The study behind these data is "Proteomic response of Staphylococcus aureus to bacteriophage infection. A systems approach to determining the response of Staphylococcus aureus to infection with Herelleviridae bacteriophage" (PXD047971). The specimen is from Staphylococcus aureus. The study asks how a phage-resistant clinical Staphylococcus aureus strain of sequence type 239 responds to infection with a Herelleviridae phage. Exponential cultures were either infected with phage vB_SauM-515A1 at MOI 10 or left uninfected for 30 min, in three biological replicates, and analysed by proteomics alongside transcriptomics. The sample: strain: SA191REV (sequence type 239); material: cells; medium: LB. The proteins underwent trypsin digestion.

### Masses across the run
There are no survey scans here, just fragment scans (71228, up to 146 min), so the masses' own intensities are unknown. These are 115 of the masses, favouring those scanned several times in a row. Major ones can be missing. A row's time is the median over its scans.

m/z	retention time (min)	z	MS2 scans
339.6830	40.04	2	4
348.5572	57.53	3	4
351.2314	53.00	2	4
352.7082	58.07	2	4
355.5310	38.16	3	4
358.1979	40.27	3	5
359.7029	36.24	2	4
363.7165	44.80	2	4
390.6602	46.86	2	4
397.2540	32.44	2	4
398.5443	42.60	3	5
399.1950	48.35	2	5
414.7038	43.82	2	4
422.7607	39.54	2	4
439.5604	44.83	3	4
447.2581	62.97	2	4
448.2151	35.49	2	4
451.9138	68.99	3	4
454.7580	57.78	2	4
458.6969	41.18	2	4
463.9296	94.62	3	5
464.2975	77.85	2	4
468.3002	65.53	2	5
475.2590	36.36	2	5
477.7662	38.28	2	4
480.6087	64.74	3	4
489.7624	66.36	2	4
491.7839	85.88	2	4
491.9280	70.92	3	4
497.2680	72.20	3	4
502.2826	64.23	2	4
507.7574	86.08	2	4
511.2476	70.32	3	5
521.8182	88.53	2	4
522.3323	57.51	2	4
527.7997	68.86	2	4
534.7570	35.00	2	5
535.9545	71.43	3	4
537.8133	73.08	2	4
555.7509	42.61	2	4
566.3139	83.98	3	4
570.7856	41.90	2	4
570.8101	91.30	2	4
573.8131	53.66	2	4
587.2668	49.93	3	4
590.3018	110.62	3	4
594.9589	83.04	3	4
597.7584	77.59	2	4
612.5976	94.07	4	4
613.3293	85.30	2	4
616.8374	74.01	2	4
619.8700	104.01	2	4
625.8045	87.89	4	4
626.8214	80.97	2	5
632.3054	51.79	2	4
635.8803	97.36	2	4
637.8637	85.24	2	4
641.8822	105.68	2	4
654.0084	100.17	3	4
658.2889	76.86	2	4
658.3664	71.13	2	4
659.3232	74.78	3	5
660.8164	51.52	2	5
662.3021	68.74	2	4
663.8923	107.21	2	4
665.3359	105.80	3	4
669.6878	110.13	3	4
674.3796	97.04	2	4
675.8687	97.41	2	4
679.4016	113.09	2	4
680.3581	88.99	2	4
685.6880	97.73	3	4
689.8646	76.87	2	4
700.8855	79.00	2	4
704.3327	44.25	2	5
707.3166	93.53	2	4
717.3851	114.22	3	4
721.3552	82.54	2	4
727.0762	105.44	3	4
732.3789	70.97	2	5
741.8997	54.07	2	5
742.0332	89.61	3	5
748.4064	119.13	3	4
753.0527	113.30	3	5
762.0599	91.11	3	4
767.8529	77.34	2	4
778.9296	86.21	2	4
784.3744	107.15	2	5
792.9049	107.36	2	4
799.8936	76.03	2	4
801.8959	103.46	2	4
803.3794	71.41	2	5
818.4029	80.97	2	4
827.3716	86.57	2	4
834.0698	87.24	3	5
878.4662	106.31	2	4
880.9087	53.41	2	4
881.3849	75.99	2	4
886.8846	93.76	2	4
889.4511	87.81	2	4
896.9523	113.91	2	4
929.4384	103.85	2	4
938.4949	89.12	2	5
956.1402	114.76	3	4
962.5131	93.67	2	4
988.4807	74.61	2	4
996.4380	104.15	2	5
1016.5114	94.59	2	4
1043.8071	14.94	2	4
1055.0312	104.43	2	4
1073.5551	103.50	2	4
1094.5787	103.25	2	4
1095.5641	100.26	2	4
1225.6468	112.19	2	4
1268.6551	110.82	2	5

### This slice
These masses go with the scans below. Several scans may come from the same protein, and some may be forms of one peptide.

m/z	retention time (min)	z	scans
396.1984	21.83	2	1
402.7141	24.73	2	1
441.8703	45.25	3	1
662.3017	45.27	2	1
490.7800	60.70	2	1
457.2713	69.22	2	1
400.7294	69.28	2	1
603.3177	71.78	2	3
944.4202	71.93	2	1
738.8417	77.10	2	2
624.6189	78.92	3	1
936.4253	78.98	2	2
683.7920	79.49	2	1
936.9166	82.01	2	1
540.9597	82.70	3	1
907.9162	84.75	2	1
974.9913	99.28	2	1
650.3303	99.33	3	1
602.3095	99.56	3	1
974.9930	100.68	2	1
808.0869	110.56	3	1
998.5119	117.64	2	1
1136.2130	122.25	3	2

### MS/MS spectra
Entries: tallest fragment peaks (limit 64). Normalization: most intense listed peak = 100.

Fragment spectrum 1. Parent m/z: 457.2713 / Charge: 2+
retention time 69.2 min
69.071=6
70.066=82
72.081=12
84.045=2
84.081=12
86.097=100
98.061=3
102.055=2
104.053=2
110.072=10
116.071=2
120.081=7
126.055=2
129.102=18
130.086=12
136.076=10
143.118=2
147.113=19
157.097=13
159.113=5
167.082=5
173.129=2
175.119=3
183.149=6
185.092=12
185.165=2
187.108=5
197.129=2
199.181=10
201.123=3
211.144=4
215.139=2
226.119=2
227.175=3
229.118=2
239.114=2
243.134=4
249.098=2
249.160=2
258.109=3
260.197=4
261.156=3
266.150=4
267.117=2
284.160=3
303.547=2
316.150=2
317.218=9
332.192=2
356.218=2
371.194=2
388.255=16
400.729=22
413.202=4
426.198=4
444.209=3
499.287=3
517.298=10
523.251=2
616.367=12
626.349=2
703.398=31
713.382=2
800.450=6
Putative peptide: IPSVEAGLK
P(correct): 0.99
Assignments: 86.10 -> imm(L/I) | 70.07 -> imm(P) | 703.40 -> y7 | 400.73 -> y8^2 | 147.11 -> y1 | 129.10 -> y1-H2O | 388.26 -> y4 | 157.10 -> int(PS-CO) | 84.08 -> imm(K-NH3) | 185.09 -> int(PS) | 616.37 -> y6 | 130.09 -> y1-NH3 | 72.08 -> imm(V) | 517.30 -> y5 | 317.22 -> y3 | 183.15 -> a2 | 800.45 -> y8 | 167.08 -> int(PS-H2O) | 159.11 -> int(SV-CO) | 187.11 -> int(SV) | 211.14 -> b2 | 266.15 -> int(PSV-H2O) | 413.20 -> int(PSVE) | 260.20 -> y2 | 284.16 -> int(PSV) | 201.12 -> int(VE-CO) | 258.11 -> int(EAG) | 499.29 -> y5-H2O | 229.12 -> int(VE) | 84.05 -> imm(E-H2O) | 316.15 -> int(SVE) | 102.06 -> imm(E) | 371.19 -> int(EAGL)

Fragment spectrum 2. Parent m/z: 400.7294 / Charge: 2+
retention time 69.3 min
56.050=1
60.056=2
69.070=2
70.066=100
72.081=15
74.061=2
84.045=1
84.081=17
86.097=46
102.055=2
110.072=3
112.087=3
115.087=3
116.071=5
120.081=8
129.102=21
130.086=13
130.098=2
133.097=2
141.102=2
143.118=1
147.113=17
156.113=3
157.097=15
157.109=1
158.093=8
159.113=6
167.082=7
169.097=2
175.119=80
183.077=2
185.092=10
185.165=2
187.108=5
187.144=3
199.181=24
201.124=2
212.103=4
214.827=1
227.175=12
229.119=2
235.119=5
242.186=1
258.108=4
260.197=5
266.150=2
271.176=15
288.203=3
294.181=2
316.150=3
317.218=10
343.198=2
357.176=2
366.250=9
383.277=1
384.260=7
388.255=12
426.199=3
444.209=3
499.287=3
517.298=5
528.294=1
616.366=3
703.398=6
Relative to scan 1, this peptide measures about 113.08 Da lighter. The peaks in common include that scan's y1, y2, y3, y4, y5, y6 and y7.
Putative peptide: PSVEAGLK
P(correct): 0.99
Assignments: 70.07 -> imm(P) | 86.10 -> imm(L/I) | 129.10 -> y1-H2O | 147.11 -> y1 | 84.08 -> imm(K-NH3) | 72.08 -> imm(V) | 157.10 -> a2 | 130.09 -> y1-NH3 | 388.26 -> y4 | 185.09 -> b2 | 317.22 -> y3 | 167.08 -> b2-H2O | 159.11 -> int(SV-CO) | 703.40 -> y7 | 517.30 -> y5 | 260.20 -> y2 | 187.11 -> int(SV) | 258.11 -> int(EAG) | 316.15 -> int(SVE) | 616.37 -> y6 | 499.29 -> y5-H2O | 229.12 -> int(VE) | 201.12 -> int(VE-CO) | 266.15 -> b3-H2O | 169.10 -> int(SV-H2O) | 102.06 -> imm(E) | 343.20 -> y7-H2O^2 | 357.18 -> int(VEAG) | 242.19 -> y2-H2O | 84.05 -> imm(E-H2O)

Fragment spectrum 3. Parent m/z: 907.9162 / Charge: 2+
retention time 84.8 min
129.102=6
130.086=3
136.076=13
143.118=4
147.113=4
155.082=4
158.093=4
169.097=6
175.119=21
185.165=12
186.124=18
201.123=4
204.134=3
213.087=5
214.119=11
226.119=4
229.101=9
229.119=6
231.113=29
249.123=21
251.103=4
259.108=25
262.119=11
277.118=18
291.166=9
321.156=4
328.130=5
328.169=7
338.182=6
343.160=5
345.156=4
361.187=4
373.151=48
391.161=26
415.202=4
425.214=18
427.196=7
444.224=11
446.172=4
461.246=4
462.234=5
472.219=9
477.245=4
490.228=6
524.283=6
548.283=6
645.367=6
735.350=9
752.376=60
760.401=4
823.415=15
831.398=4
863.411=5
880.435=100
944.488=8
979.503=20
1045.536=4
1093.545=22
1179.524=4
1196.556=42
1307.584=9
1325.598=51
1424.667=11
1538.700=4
Putative peptide: EFNVECNVGAPMVSYR
P(correct): 0.99
Assignments: 880.44 -> y8 | 752.38 -> y6 | 1325.60 -> y12 | 373.15 -> b3-H2O | 1196.56 -> y11 | 391.16 -> b3 | 259.11 -> b2-H2O | 1093.55 -> y10 | 175.12 -> y1 | 249.12 -> a2 | 979.50 -> y9 | 425.21 -> y3 | 186.12 -> int(NV-CO) | 277.12 -> b2 | 823.42 -> y7 | 136.08 -> imm(Y) | 262.12 -> int(FN) | 214.12 -> int(NV) | 1424.67 -> y13 | 735.35 -> y6-NH3 | 472.22 -> b4-H2O | 229.10 -> int(PM) | 1307.58 -> y12-H2O | 328.17 -> int(PMV) | 490.23 -> b4 | 229.12 -> int(VE) | 524.28 -> y4 | 338.18 -> y2 | 169.10 -> int(AP) | 863.41 -> y8-NH3 | 343.16 -> int(NVE) | 462.23 -> a4 | 415.20 -> int(PMVS) | 446.17 -> int(NVEC) | 226.12 -> int(GAP) | 201.12 -> int(VE-CO) | 158.09 -> y1-NH3 | 251.10 -> int(SY) | 1538.70 -> y14 | 321.16 -> y2-NH3 | 1179.52 -> y11-NH3 | 361.19 -> int(FNV)

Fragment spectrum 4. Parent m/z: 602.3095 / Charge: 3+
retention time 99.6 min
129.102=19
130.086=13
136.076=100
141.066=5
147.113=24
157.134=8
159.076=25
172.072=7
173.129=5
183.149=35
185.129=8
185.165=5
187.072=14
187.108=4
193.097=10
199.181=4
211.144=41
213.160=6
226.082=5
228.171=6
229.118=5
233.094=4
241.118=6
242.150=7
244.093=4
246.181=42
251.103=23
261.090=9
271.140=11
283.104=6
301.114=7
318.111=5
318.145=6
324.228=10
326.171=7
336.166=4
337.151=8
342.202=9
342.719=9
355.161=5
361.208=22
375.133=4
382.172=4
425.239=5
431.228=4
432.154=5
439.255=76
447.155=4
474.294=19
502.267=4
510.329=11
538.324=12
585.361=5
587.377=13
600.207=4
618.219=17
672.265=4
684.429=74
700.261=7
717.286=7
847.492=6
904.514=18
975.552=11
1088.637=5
Putative peptide: DAMENGVLAGYPLIDVK
P(correct): 0.99
Assignments: 136.08 -> imm(Y) | 439.26 -> int(PLID) | 684.43 -> y6 | 246.18 -> y2 | 211.14 -> int(PL) | 183.15 -> int(PL-CO) | 159.08 -> a2 | 147.11 -> y1 | 361.21 -> y3 | 474.29 -> y4 | 129.10 -> y1-H2O | 904.51 -> y8 | 618.22 -> b6 | 187.07 -> b2 | 587.38 -> y5 | 130.09 -> y1-NH3 | 538.32 -> int(PLIDV) | 975.55 -> y9 | 271.14 -> int(NGV) | 324.23 -> int(PLI) | 261.09 -> int(ME) | 342.72 -> y6^2 | 342.20 -> int(LID) | 185.13 -> int(LA) | 157.13 -> int(LA-CO) | 172.07 -> int(NG) | 301.11 -> int(ENG) | 717.29 -> b7 | 700.26 -> b7-NH3 | 242.15 -> int(LAG) | 283.10 -> int(ENG-H2O) | 318.15 -> int(GYP) | 228.17 -> y2-H2O | 847.49 -> y7 | 213.16 -> int(VL) | 185.17 -> int(VL-CO) | 318.11 -> b3 | 226.08 -> int(EN-H2O) | 1088.64 -> y10 | 432.15 -> int(MENG) | 229.12 -> int(ID) | 447.16 -> b4 | 431.23 -> int(GYPL) | 244.09 -> int(EN) | 600.21 -> b6-H2O | 375.13 -> int(MEN) | 233.09 -> int(ME-CO)

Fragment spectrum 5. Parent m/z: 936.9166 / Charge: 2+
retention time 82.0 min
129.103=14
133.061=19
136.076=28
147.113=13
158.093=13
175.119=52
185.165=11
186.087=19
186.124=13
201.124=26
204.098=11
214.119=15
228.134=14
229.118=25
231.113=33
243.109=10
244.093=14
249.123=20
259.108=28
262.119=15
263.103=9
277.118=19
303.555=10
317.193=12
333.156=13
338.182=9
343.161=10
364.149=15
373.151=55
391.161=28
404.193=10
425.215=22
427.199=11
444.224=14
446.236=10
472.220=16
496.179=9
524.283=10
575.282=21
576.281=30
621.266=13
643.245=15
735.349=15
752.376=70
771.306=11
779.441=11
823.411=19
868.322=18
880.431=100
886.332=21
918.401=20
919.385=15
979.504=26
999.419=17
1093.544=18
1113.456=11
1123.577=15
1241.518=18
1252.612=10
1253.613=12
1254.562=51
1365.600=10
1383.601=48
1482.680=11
Relative to scan 3, the neutral mass is about 58.00 Da heavier. The peaks in common include that scan's y1, y2, y3, y4, y6, y7, y8 and y9. Moved by the same mass: scan 3's y11 to 1254.56, y12 to 1383.60, y13 to 1482.68.
Putative peptide: EFNVEC[+57.0215]N[+0.9840]VGAPMVSYR
P(correct): 0.99
Assignments: 880.43 -> y8 | 752.38 -> y6 | 373.15 -> b3-H2O | 175.12 -> y1 | 1254.56 -> y11 | 1383.60 -> y12 | 391.16 -> b3 | 259.11 -> b2-H2O | 136.08 -> imm(Y) | 201.12 -> int(VE-CO) | 979.50 -> y9 | 229.12 -> int(VE) | 425.22 -> y3 | 249.12 -> a2 | 277.12 -> b2 | 823.41 -> y7 | 472.22 -> b4-H2O | 262.12 -> int(FN) | 214.12 -> int(NV) | 735.35 -> y6-NH3 | 228.13 -> int(VGA) | 186.12 -> int(NV-CO) | 158.09 -> y1-NH3 | 1482.68 -> y13 | 1365.60 -> y12-H2O | 343.16 -> int(NVE) | 524.28 -> y4 | 338.18 -> y2

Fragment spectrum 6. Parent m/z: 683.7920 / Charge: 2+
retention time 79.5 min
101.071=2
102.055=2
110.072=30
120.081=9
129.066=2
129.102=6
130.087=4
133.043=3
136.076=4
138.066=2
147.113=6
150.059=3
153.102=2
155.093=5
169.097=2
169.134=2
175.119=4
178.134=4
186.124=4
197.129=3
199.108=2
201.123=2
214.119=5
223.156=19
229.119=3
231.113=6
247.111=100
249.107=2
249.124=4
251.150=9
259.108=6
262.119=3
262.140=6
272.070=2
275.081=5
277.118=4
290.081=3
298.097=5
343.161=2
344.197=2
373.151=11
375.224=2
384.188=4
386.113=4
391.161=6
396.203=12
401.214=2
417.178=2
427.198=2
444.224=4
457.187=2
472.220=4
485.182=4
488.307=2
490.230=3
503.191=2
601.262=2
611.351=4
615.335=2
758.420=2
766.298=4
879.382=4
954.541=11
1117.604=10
Compared with scan 3, the neutral mass is about 448.25 Da lighter. The peaks in common include that scan's b2, b3 and b4.
Putative peptide: EFNVEC[+57.0215]NVGAPM
P(correct): 0.80
Assignments: 247.11 -> y2 | 373.15 -> b3-H2O | 120.08 -> imm(F) | 391.16 -> b3 | 259.11 -> b2-H2O | 249.12 -> a2 | 472.22 -> b4-H2O | 277.12 -> b2 | 150.06 -> y1 | 490.23 -> b4 | 133.04 -> imm(C(cam)) | 503.19 -> int(NVEC[+57.0215]) | 343.16 -> int(NVE) | 102.06 -> a1 | 601.26 -> b5-H2O

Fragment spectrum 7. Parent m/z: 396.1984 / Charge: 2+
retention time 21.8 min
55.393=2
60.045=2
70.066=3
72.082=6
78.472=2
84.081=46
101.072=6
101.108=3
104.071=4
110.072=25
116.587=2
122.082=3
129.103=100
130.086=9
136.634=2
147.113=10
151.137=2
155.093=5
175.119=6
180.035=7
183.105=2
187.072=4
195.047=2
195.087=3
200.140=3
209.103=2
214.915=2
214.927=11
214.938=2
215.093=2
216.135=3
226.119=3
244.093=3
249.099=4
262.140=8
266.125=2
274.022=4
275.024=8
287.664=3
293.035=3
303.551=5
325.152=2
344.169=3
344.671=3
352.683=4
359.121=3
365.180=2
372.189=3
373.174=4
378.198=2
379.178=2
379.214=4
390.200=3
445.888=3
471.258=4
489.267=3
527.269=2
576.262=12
Putative peptide: SKADQDK
P(correct): 0.95
Assignments: 129.10 -> y1-H2O | 84.08 -> imm(K-NH3) | 576.26 -> y5 | 147.11 -> y1 | 130.09 -> y1-NH3 | 262.14 -> y2 | 101.07 -> imm(Q) | 373.17 -> y3-NH3 | 352.68 -> y6^2 | 216.14 -> b2 | 390.20 -> y3 | 344.17 -> y6-NH3^2 | 372.19 -> y3-H2O | 101.11 -> imm(K) | 60.05 -> a1

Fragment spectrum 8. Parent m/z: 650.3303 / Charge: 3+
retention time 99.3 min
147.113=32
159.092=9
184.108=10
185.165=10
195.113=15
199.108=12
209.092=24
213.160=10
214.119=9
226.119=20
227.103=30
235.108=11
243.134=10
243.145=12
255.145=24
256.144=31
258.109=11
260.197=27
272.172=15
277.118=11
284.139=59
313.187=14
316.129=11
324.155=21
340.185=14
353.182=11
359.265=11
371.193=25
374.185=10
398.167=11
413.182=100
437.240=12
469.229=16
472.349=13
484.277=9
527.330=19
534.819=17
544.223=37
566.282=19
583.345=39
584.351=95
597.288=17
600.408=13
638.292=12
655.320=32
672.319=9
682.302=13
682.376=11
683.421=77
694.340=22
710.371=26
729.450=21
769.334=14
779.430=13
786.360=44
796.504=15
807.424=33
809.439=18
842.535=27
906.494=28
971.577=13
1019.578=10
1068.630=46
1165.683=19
Putative peptide: ETGAGFEFENAIVGGVVPR
P(correct): 0.90
Assignments: 584.35 -> y6 | 683.42 -> y7 | 255.15 -> y2-NH3 | 527.33 -> y5 | 796.50 -> y8 | 272.17 -> y2 | 398.17 -> b5-H2O

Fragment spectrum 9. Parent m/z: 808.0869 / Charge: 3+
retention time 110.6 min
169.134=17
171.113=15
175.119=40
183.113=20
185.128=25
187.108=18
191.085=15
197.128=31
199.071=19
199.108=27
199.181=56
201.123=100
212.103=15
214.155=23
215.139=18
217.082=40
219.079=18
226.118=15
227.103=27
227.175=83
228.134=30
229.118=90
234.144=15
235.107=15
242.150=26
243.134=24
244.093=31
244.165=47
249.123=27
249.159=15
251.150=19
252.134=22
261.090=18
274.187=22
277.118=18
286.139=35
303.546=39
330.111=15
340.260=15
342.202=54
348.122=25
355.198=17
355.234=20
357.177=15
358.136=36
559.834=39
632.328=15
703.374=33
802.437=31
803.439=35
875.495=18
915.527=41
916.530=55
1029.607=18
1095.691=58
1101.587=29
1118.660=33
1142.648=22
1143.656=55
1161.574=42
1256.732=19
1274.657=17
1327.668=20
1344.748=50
Putative peptide: DIILESMEFPEPVIHLSVEPK
P(correct): 0.80
Assignments: 201.12 -> a2 | 229.12 -> b2 | 342.20 -> b3 | 1344.75 -> y12 | 244.17 -> y2 | 559.83 -> y10^2 | 1118.66 -> y10 | 348.12 -> int(ESM) | 187.11 -> y3^2 | 355.20 -> y3-H2O | 330.11 -> int(ESM-H2O) | 340.26 -> int(IIL)

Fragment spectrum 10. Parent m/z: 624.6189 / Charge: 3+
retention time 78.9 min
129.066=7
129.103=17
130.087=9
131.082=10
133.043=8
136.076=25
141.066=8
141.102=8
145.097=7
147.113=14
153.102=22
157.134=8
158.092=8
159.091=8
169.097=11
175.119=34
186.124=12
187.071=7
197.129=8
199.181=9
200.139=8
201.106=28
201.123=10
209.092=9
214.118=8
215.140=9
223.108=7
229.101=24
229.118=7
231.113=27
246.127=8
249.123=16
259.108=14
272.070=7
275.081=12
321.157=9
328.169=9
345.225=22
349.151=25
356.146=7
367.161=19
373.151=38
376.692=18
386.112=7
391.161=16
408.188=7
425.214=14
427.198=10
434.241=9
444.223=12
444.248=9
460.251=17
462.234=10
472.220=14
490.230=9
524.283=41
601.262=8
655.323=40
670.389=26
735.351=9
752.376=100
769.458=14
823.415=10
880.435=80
Against scan 3, this peptide measures about 57.02 Da heavier. Recurring here: that scan's b3, b4, y1, y3, y4, y6, y7 and y8.
Putative peptide: EFNVEC[+57.0215]NVGAPMVSYR
P(correct): 0.99
Assignments: 752.38 -> y6 | 880.44 -> y8 | 524.28 -> y4 | 655.32 -> y5 | 373.15 -> b3-H2O | 175.12 -> y1 | 201.11 -> int(PM-CO) | 136.08 -> imm(Y) | 229.10 -> int(PM) | 376.69 -> y6^2 | 391.16 -> b3 | 249.12 -> a2 | 259.11 -> b2-H2O | 472.22 -> b4-H2O | 425.21 -> y3 | 275.08 -> int(C[+57.0215]N) | 186.12 -> int(NV-CO) | 169.10 -> int(AP) | 462.23 -> a4 | 201.12 -> int(VE-CO) | 823.42 -> y7 | 735.35 -> y6-NH3 | 321.16 -> y2-NH3 | 490.23 -> b4 | 328.17 -> y5^2 | 158.09 -> y1-NH3 | 601.26 -> b5-H2O | 214.12 -> int(NV) | 133.04 -> imm(C(cam)) | 141.10 -> int(AP-CO) | 229.12 -> int(VE) | 129.07 -> int(GA) | 408.19 -> y3-NH3

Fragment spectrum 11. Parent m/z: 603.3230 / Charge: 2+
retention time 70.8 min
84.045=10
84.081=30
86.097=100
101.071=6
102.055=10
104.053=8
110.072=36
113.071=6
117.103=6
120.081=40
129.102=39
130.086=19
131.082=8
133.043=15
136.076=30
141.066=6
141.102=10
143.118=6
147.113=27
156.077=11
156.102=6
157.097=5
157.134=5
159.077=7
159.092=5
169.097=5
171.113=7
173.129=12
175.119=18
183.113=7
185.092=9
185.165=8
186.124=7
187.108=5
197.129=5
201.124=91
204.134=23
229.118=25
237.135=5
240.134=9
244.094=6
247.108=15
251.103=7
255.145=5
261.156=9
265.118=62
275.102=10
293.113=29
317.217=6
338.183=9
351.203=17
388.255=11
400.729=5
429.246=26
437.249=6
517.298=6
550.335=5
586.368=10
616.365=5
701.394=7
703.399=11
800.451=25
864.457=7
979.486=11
Relative to scan 1, this peptide measures about 292.10 Da heavier. The peaks in common include that scan's y1, y3, y4, y5, y6, y7, y8 and y8^2.
Putative peptide: EYIPSVEAGLK
P(correct): 0.90
Competing matches: EYIPSVEALGK, 0.05
The peaks leave doubt about the order of one residue pair.
Assignments, assuming the first: 86.10 -> imm(L/I) | 265.12 -> a2 | 129.10 -> y1-H2O | 84.08 -> imm(K-NH3) | 136.08 -> imm(Y) | 293.11 -> b2 | 147.11 -> y1 | 800.45 -> y8 | 130.09 -> y1-NH3 | 388.26 -> y4 | 703.40 -> y7 | 275.10 -> b2-H2O | 84.05 -> imm(E-H2O) | 102.06 -> a1 | 317.22 -> y3 | 517.30 -> y5 | 616.37 -> y6 | 400.73 -> y8^2

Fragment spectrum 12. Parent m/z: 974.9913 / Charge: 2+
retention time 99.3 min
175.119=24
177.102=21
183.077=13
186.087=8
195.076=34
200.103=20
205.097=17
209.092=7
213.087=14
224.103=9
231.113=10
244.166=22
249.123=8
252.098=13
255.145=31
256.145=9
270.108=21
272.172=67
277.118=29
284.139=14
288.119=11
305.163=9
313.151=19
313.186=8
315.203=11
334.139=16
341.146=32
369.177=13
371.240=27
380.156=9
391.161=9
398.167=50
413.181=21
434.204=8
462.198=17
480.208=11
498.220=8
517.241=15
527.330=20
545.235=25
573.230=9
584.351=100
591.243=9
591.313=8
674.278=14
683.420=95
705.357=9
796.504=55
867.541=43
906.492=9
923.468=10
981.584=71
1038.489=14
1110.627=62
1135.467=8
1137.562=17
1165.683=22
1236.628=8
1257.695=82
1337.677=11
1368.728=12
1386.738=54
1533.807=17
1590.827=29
Same neutral mass as scan 8, at another charge and at about the same time. The peaks in common include that scan's y2, y5, y6, y7 and y8.
Putative peptide: ETGAGFEFENAIVGGVVPR
P(correct): 0.99
Assignments: 584.35 -> y6 | 683.42 -> y7 | 1257.70 -> y12 | 981.58 -> y10 | 272.17 -> y2 | 1110.63 -> y11 | 796.50 -> y8 | 1386.74 -> y13 | 398.17 -> b5-H2O | 867.54 -> y9 | 341.15 -> b4-H2O | 255.15 -> y2-NH3 | 277.12 -> int(FE) | 1590.83 -> y15 | 371.24 -> y3 | 545.24 -> b6-H2O | 175.12 -> y1 | 177.10 -> int(GF-CO) | 270.11 -> b3-H2O | 527.33 -> y5 | 205.10 -> int(GF) | 462.20 -> int(FENA) | 1533.81 -> y14 | 334.14 -> int(GFE) | 674.28 -> b7-H2O | 213.09 -> b2-H2O | 1368.73 -> y13-H2O | 288.12 -> b3 | 391.16 -> int(FEN) | 313.19 -> int(VGGV) | 1135.47 -> b11-H2O | 186.09 -> int(NA) | 249.12 -> int(FE-CO)

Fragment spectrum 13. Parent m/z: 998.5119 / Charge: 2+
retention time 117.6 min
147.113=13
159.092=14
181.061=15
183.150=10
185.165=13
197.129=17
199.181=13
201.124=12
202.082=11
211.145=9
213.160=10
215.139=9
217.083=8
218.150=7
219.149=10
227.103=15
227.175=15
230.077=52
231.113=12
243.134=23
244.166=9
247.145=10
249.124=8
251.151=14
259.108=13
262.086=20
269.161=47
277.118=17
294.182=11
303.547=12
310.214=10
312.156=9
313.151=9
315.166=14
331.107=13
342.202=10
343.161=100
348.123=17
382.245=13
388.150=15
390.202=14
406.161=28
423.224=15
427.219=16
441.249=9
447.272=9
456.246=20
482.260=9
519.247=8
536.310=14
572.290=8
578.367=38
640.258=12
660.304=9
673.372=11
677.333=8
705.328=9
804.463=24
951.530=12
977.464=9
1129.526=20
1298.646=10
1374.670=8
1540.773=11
Putative peptide: NDIILESMEFPEPVIHL
P(correct): 0.99
Assignments: 343.16 -> b3 | 230.08 -> b2 | 269.16 -> y2 | 578.37 -> y5 | 804.46 -> y7 | 456.25 -> b4 | 348.12 -> int(ESM) | 423.22 -> int(PEPV) | 536.31 -> int(PEPVI) | 251.15 -> y2-H2O | 315.17 -> a3 | 382.25 -> y3 | 951.53 -> y8 | 1540.77 -> y13 | 202.08 -> a2 | 673.37 -> int(PEPVIH) | 1298.65 -> y11 | 342.20 -> int(DII) | 310.21 -> int(PVI) | 447.27 -> int(PVIH)

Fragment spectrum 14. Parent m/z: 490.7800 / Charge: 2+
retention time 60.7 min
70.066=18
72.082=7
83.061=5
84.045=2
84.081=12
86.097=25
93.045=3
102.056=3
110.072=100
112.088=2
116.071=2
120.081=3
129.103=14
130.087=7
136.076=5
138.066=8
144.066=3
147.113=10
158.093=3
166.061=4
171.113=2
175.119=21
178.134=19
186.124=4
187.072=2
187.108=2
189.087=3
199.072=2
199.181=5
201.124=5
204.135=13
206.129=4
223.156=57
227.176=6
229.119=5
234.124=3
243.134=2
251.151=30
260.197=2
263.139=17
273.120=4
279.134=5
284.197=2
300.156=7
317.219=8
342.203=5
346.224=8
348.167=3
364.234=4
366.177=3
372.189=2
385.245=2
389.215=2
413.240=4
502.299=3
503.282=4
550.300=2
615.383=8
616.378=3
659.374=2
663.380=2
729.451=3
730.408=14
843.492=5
Putative peptide: HLDILVDR
P(correct): 0.99
Assignments: 110.07 -> imm(H) | 223.16 -> a2 | 251.15 -> b2 | 86.10 -> imm(L/I) | 175.12 -> y1 | 730.41 -> y6 | 615.38 -> y5 | 72.08 -> imm(V) | 227.18 -> int(IL) | 229.12 -> int(LD) | 342.20 -> int(LDI) | 201.12 -> int(LD-CO) | 199.18 -> int(IL-CO) | 843.49 -> y7 | 273.12 -> y2-NH3 | 348.17 -> b3-H2O | 158.09 -> y1-NH3 | 502.30 -> y4 | 366.18 -> b3 | 112.09 -> imm(R-NH3) | 372.19 -> y3-NH3 | 389.22 -> y3

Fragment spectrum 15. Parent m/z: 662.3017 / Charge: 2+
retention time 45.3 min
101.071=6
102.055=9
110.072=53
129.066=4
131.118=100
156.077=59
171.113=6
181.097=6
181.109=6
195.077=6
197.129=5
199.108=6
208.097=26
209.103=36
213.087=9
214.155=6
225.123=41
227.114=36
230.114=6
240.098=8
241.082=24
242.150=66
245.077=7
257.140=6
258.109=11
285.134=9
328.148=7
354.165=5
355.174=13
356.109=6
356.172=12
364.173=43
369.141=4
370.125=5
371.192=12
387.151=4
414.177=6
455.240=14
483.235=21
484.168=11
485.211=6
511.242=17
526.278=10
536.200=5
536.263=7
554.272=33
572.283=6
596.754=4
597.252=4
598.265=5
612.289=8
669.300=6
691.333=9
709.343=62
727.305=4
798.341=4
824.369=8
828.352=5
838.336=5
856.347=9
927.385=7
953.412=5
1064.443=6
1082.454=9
Putative peptide: LQEEDPTFHAH
P(correct): 0.99
Assignments: 242.15 -> b2 | 709.34 -> y6 | 156.08 -> y1 | 110.07 -> imm(H) | 364.17 -> y3 | 225.12 -> b2-NH3 | 209.10 -> y2-H2O | 227.11 -> y2 | 554.27 -> int(PTFHA) | 483.24 -> int(PTFH) | 511.24 -> y4 | 355.17 -> y6^2 | 371.19 -> b3 | 356.17 -> int(FHA) | 258.11 -> int(QE) | 1082.45 -> y9 | 691.33 -> y6-H2O | 213.09 -> int(DP) | 285.13 -> int(FH) | 102.06 -> imm(E) | 612.29 -> y5 | 824.37 -> y7 | 240.10 -> int(QE-H2O) | 245.08 -> int(ED) | 214.16 -> a2 | 181.10 -> int(PT-H2O) | 257.14 -> int(FH-CO) | 101.07 -> imm(Q) | 230.11 -> int(QE-CO) | 199.11 -> int(PT) | 1064.44 -> y9-H2O | 171.11 -> int(PT-CO) | 953.41 -> y8 | 354.17 -> b3-NH3 | 597.25 -> b5-H2O | 387.15 -> int(QEE) | 369.14 -> int(QEE-H2O) | 596.75 -> y10-H2O^2

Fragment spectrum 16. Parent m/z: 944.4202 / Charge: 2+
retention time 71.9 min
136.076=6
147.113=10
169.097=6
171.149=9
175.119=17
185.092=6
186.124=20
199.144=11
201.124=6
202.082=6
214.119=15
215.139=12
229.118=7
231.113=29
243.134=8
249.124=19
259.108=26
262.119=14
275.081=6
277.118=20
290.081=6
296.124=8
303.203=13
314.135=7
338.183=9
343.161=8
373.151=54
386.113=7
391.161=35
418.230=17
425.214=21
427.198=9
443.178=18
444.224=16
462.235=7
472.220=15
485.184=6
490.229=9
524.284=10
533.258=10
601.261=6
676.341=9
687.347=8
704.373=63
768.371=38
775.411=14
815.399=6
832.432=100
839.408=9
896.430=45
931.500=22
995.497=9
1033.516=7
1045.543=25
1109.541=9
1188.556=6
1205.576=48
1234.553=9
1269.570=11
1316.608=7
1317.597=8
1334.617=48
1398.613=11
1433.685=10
Against scan 10, this peptide measures about 15.99 Da heavier. The peaks in common include that scan's b3, b4, y1, y3 and y4. Moved by the same mass: scan 10's y6 to 768.37, y7 to 839.41, y8 to 896.43.
Putative peptide: EFNVEC[+57.0215]NVGAPM[+15.9949]VSYR
P(correct): 0.99
Assignments: 832.43 -> y8-CH4SO | 704.37 -> y6-CH4SO | 373.15 -> b3-H2O | 1205.58 -> y11-CH4SO | 1334.62 -> y12-CH4SO | 896.43 -> y8 | 768.37 -> y6 | 391.16 -> b3 | 259.11 -> b2-H2O | 1045.54 -> y10-CH4SO | 931.50 -> y9-CH4SO | 425.21 -> y3 | 277.12 -> b2 | 249.12 -> a2 | 175.12 -> y1 | 472.22 -> b4-H2O | 775.41 -> y7-CH4SO | 1398.61 -> y12 | 1269.57 -> y11 | 524.28 -> y4 | 1433.69 -> y13-CH4SO | 995.50 -> y9 | 1109.54 -> y10 | 490.23 -> b4 | 839.41 -> y7 | 338.18 -> y2 | 343.16 -> int(NVE) | 462.24 -> a4 | 601.26 -> b5-H2O | 136.08 -> imm(Y)

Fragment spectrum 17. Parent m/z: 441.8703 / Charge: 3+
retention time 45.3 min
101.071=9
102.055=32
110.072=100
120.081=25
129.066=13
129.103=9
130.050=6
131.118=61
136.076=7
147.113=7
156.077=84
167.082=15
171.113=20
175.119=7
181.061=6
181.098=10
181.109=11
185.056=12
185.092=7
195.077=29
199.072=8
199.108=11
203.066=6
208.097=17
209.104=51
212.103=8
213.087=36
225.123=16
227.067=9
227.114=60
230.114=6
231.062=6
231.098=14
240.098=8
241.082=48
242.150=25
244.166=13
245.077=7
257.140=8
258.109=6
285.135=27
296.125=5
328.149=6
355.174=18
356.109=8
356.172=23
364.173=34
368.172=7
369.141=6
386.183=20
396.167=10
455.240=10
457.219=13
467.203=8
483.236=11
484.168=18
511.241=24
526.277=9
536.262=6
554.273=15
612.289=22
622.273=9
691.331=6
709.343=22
Same neutral mass as scan 15, in a different charge state and at about the same time. Shared peaks include that scan's b2, y1, y2, y3, y4, y5, y6 and y6^2.
Putative peptide: LQEEDPTFHAH
P(correct): 0.99
Assignments: 110.07 -> imm(H) | 156.08 -> y1 | 227.11 -> y2 | 209.10 -> y2-H2O | 364.17 -> y3 | 102.06 -> imm(E) | 120.08 -> imm(F) | 242.15 -> b2 | 511.24 -> y4 | 356.17 -> int(FHA) | 612.29 -> y5 | 709.34 -> y6 | 386.18 -> int(TFH) | 355.17 -> y6^2 | 225.12 -> b2-NH3 | 554.27 -> int(PTFHA) | 457.22 -> int(TFHA) | 483.24 -> int(PTFH) | 101.07 -> imm(Q) | 368.17 -> int(TFH-H2O) | 691.33 -> y6-H2O

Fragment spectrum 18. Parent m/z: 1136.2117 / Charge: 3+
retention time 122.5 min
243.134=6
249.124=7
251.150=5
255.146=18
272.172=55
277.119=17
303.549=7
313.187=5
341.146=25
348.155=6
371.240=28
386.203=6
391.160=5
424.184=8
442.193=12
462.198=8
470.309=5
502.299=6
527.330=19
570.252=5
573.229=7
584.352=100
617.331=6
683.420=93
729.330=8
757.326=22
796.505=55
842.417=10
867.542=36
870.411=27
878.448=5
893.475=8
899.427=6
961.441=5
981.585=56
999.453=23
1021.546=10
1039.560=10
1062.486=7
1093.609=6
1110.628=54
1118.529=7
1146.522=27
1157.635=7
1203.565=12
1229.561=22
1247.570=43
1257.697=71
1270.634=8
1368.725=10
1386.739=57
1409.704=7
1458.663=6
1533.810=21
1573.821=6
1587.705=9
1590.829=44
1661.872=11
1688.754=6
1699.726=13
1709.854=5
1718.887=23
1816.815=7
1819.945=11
Against scan 8, the neutral mass is about 1457.64 Da heavier. The peaks in common include that scan's y2, y5, y6, y7 and y8.
Putative peptide: GQYGDVHIEFTPNETGAGFEFENAIVGGVVPR
P(correct): 0.99
Assignments: 584.35 -> y6 | 683.42 -> y7 | 1257.70 -> y12 | 1386.74 -> y13 | 981.59 -> y10 | 796.51 -> y8 | 272.17 -> y2 | 1110.63 -> y11 | 1590.83 -> y15 | 1247.57 -> b11 | 867.54 -> y9 | 371.24 -> y3 | 870.41 -> b8 | 1146.52 -> b10 | 341.15 -> int(PNE) | 999.45 -> b9 | 1718.89 -> y17 | 1229.56 -> b11-H2O | 757.33 -> b7 | 1533.81 -> y14 | 527.33 -> y5 | 255.15 -> y2-NH3 | 277.12 -> int(EF) | 442.19 -> int(TPNE) | 1661.87 -> y16 | 1819.95 -> y18 | 1368.73 -> y13-H2O | 842.42 -> a8 | 1587.71 -> b14 | 462.20 -> int(FENA) | 729.33 -> a7 | 424.18 -> int(FEF) | 249.12 -> int(FT) | 1118.53 -> a10 | 1816.82 -> b17 | 1688.75 -> b15 | 1458.66 -> b13 | 1093.61 -> y11-NH3 | 243.13 -> int(IE) | 313.19 -> int(VGGV) | 570.25 -> int(PNETGA) | 251.15 -> int(HI) | 470.31 -> y4 | 391.16 -> int(FEN)

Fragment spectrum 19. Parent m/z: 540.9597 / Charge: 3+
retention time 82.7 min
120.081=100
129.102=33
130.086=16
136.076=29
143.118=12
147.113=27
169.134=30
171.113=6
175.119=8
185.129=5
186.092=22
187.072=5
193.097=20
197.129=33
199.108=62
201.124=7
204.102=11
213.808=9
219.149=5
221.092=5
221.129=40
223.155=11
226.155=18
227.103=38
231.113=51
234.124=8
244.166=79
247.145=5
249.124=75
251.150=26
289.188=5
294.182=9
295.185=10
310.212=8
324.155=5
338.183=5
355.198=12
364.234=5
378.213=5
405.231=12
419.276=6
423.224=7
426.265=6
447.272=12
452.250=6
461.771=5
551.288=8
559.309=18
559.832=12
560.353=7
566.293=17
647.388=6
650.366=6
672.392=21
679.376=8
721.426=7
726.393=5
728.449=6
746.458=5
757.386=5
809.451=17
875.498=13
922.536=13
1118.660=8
Putative peptide: EFPEPVIHLSVEPK
P(correct): 0.99
Assignments: 120.08 -> imm(F) | 244.17 -> y2 | 249.12 -> a2 | 129.10 -> y1-H2O | 147.11 -> y1 | 672.39 -> y6 | 226.16 -> y2-H2O | 559.31 -> y5 | 809.45 -> y7 | 566.29 -> b10-H2O^2 | 130.09 -> y1-NH3 | 922.54 -> y8 | 559.83 -> y10^2 | 355.20 -> y3-H2O | 447.27 -> int(PVIH) | 405.23 -> y7^2 | 310.21 -> int(PVI) | 1118.66 -> y10 | 423.22 -> int(PEPV) | 560.35 -> int(PVIHL) | 647.39 -> int(PVIHLS) | 364.23 -> int(IHL) | 461.77 -> y8^2 | 324.16 -> int(PEP) | 338.18 -> int(HLS)

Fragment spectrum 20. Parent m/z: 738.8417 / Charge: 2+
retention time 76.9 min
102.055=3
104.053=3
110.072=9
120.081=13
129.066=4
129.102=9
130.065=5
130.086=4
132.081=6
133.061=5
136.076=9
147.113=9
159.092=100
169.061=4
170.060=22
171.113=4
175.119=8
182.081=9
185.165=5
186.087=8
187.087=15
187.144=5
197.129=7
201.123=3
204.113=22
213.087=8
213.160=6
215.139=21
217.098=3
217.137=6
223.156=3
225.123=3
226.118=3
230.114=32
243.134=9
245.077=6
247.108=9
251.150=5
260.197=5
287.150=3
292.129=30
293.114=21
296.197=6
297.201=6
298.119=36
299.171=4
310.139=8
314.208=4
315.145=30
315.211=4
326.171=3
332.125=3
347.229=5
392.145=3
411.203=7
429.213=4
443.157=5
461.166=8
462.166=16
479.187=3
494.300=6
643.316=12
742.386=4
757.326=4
Putative peptide: GQYGDVHIEFTPN
P(correct): 0.45
Assignments: 230.11 -> y2 | 120.08 -> imm(F) | 110.07 -> imm(H) | 136.08 -> imm(Y) | 186.09 -> b2 | 213.09 -> y2-NH3 | 133.06 -> y1 | 169.06 -> b2-NH3 | 757.33 -> b7 | 429.21 -> y7^2 | 332.13 -> b3-NH3 | 102.06 -> imm(E)

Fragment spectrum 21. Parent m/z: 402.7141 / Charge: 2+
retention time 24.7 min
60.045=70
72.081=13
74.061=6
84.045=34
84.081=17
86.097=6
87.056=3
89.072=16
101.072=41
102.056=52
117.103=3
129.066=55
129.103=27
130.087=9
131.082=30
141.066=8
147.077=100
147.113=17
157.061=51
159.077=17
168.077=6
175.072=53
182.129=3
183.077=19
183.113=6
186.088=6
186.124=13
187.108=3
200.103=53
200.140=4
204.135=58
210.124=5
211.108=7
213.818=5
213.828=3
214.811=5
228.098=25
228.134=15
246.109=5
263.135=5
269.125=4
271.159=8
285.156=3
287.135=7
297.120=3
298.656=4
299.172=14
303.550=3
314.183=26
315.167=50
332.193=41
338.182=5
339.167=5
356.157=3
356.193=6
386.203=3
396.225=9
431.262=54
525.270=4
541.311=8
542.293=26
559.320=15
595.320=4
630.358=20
Putative peptide: SSAQVQGK
P(correct): 0.99
Assignments: 147.08 -> a2 | 60.05 -> a1 | 204.14 -> y2 | 431.26 -> y4 | 175.07 -> b2 | 200.10 -> int(AQ) | 157.06 -> b2-H2O | 315.17 -> y3-NH3 | 101.07 -> imm(Q) | 332.19 -> y3 | 84.05 -> imm(Q-NH3) | 131.08 -> int(SA-CO) | 129.10 -> y1-H2O | 314.18 -> y3-H2O | 542.29 -> y5-NH3 | 228.10 -> b3-H2O | 630.36 -> y6 | 147.11 -> y1 | 159.08 -> int(SA) | 84.08 -> imm(K-NH3) | 559.32 -> y5 | 228.13 -> int(QV) | 299.17 -> int(AQV) | 186.12 -> y2-H2O | 72.08 -> imm(V) | 130.09 -> y1-NH3 | 141.07 -> int(SA-H2O) | 287.14 -> int(SAQ) | 356.19 -> int(QVQ) | 186.09 -> int(QG) | 246.11 -> b3 | 200.14 -> int(QV-CO) | 269.13 -> int(SAQ-H2O) | 285.16 -> int(VQG) | 386.20 -> int(SAQV) | 187.11 -> y2-NH3 | 356.16 -> b4-H2O

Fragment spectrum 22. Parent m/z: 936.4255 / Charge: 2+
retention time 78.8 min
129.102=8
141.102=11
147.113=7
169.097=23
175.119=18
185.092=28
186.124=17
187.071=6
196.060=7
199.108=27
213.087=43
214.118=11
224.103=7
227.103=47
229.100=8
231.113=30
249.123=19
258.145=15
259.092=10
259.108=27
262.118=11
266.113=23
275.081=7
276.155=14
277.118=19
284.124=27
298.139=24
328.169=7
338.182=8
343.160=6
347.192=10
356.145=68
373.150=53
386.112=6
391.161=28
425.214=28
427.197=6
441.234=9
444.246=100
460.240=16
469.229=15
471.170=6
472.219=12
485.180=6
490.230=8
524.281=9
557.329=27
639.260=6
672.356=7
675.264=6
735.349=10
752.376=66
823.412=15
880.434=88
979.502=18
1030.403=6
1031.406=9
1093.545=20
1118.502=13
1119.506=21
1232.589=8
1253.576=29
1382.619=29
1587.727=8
Same neutral mass as scan 10, at another charge and at about the same time. The peaks in common include scan 10's b3, b4, y1, y3, y4, y6, y7 and y8.
Putative peptide: EFNVEC[+57.0215]NVGAPMVSYR
P(correct): 0.99
Assignments: 880.43 -> y8 | 752.38 -> y6 | 373.15 -> b3-H2O | 1253.58 -> y11 | 1382.62 -> y12 | 391.16 -> b3 | 425.21 -> y3 | 259.11 -> b2-H2O | 1093.55 -> y10 | 277.12 -> b2 | 249.12 -> a2 | 175.12 -> y1 | 979.50 -> y9 | 823.41 -> y7 | 472.22 -> b4-H2O | 735.35 -> y6-NH3 | 524.28 -> y4 | 338.18 -> y2 | 490.23 -> b4 | 328.17 -> int(PMV) | 343.16 -> int(NVE)

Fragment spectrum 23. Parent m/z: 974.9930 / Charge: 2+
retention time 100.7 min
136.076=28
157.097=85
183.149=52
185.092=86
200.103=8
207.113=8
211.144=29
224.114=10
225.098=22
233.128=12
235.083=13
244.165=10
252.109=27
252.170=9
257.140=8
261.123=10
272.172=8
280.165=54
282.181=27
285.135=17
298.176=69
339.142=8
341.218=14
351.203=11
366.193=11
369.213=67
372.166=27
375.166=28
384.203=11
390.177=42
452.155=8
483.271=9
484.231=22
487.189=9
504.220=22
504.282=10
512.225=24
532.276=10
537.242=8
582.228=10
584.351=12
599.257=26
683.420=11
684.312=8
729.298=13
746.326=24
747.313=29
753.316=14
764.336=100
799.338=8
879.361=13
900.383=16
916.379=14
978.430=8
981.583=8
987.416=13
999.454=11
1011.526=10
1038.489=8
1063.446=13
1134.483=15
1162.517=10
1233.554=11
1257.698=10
Same neutral mass as scan 8, in a different charge state. Recurring here: that scan's y2, y6 and y7.
Putative peptide: ETGAGFEFENAIVGGVVPR
P(correct): 0.55
Assignments: 584.35 -> y6 | 683.42 -> y7 | 1257.70 -> y12 | 272.17 -> y2 | 981.58 -> y10

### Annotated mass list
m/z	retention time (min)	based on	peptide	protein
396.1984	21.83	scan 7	SKADQDK	fusA
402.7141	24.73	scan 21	SSAQVQGK	fusA
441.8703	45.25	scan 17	LQEEDPTFHAH	fusA
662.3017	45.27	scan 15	LQEEDPTFHAH	fusA
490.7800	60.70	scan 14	HLDILVDR	fusA
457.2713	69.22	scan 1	IPSVEAGLK	fusA
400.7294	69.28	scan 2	PSVEAGLK	fusA
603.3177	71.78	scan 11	EYIPSVEAGLK	fusA
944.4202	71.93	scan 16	EFNVEC[+57.0215]NVGAPM[+15.9949]VSYR	fusA
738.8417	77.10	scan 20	GQYGDVHIEFTPN (only a guess)	fusA, if the peptide is right
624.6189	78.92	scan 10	EFNVEC[+57.0215]NVGAPMVSYR	fusA
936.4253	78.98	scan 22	EFNVEC[+57.0215]NVGAPMVSYR	fusA
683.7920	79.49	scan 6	EFNVEC[+57.0215]NVGAPM (uncertain)	fusA, if the peptide is right
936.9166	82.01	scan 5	EFNVEC[+57.0215]N[+0.9840]VGAPMVSYR	fusA
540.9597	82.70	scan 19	EFPEPVIHLSVEPK	fusA
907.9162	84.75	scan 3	EFNVECNVGAPMVSYR	fusA
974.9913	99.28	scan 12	ETGAGFEFENAIVGGVVPR	fusA
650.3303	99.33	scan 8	ETGAGFEFENAIVGGVVPR	fusA
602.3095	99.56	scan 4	DAMENGVLAGYPLIDVK	fusA
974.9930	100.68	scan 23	ETGAGFEFENAIVGGVVPR (uncertain)	fusA, if the peptide is right
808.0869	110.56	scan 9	DIILESMEFPEPVIHLSVEPK (uncertain)	fusA, if the peptide is right
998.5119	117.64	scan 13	NDIILESMEFPEPVIHL	fusA
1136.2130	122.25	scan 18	GQYGDVHIEFTPNETGAGFEFENAIVGGVVPR	fusA

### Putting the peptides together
- Scans 1, 2, 3, 4, 5, 7, 8, 10, 11, 12, 13, 14, 15, 16, 17, 18, 19, 21 and 22: 13 peptides of Elongation factor G (fusA, P68790). These scans cover residues 394-422, 430-440, 457-464, 468-483, 488-495 and 504-563 of its 693 residues. Scans 6, 9, 20 and 23 may belong here too.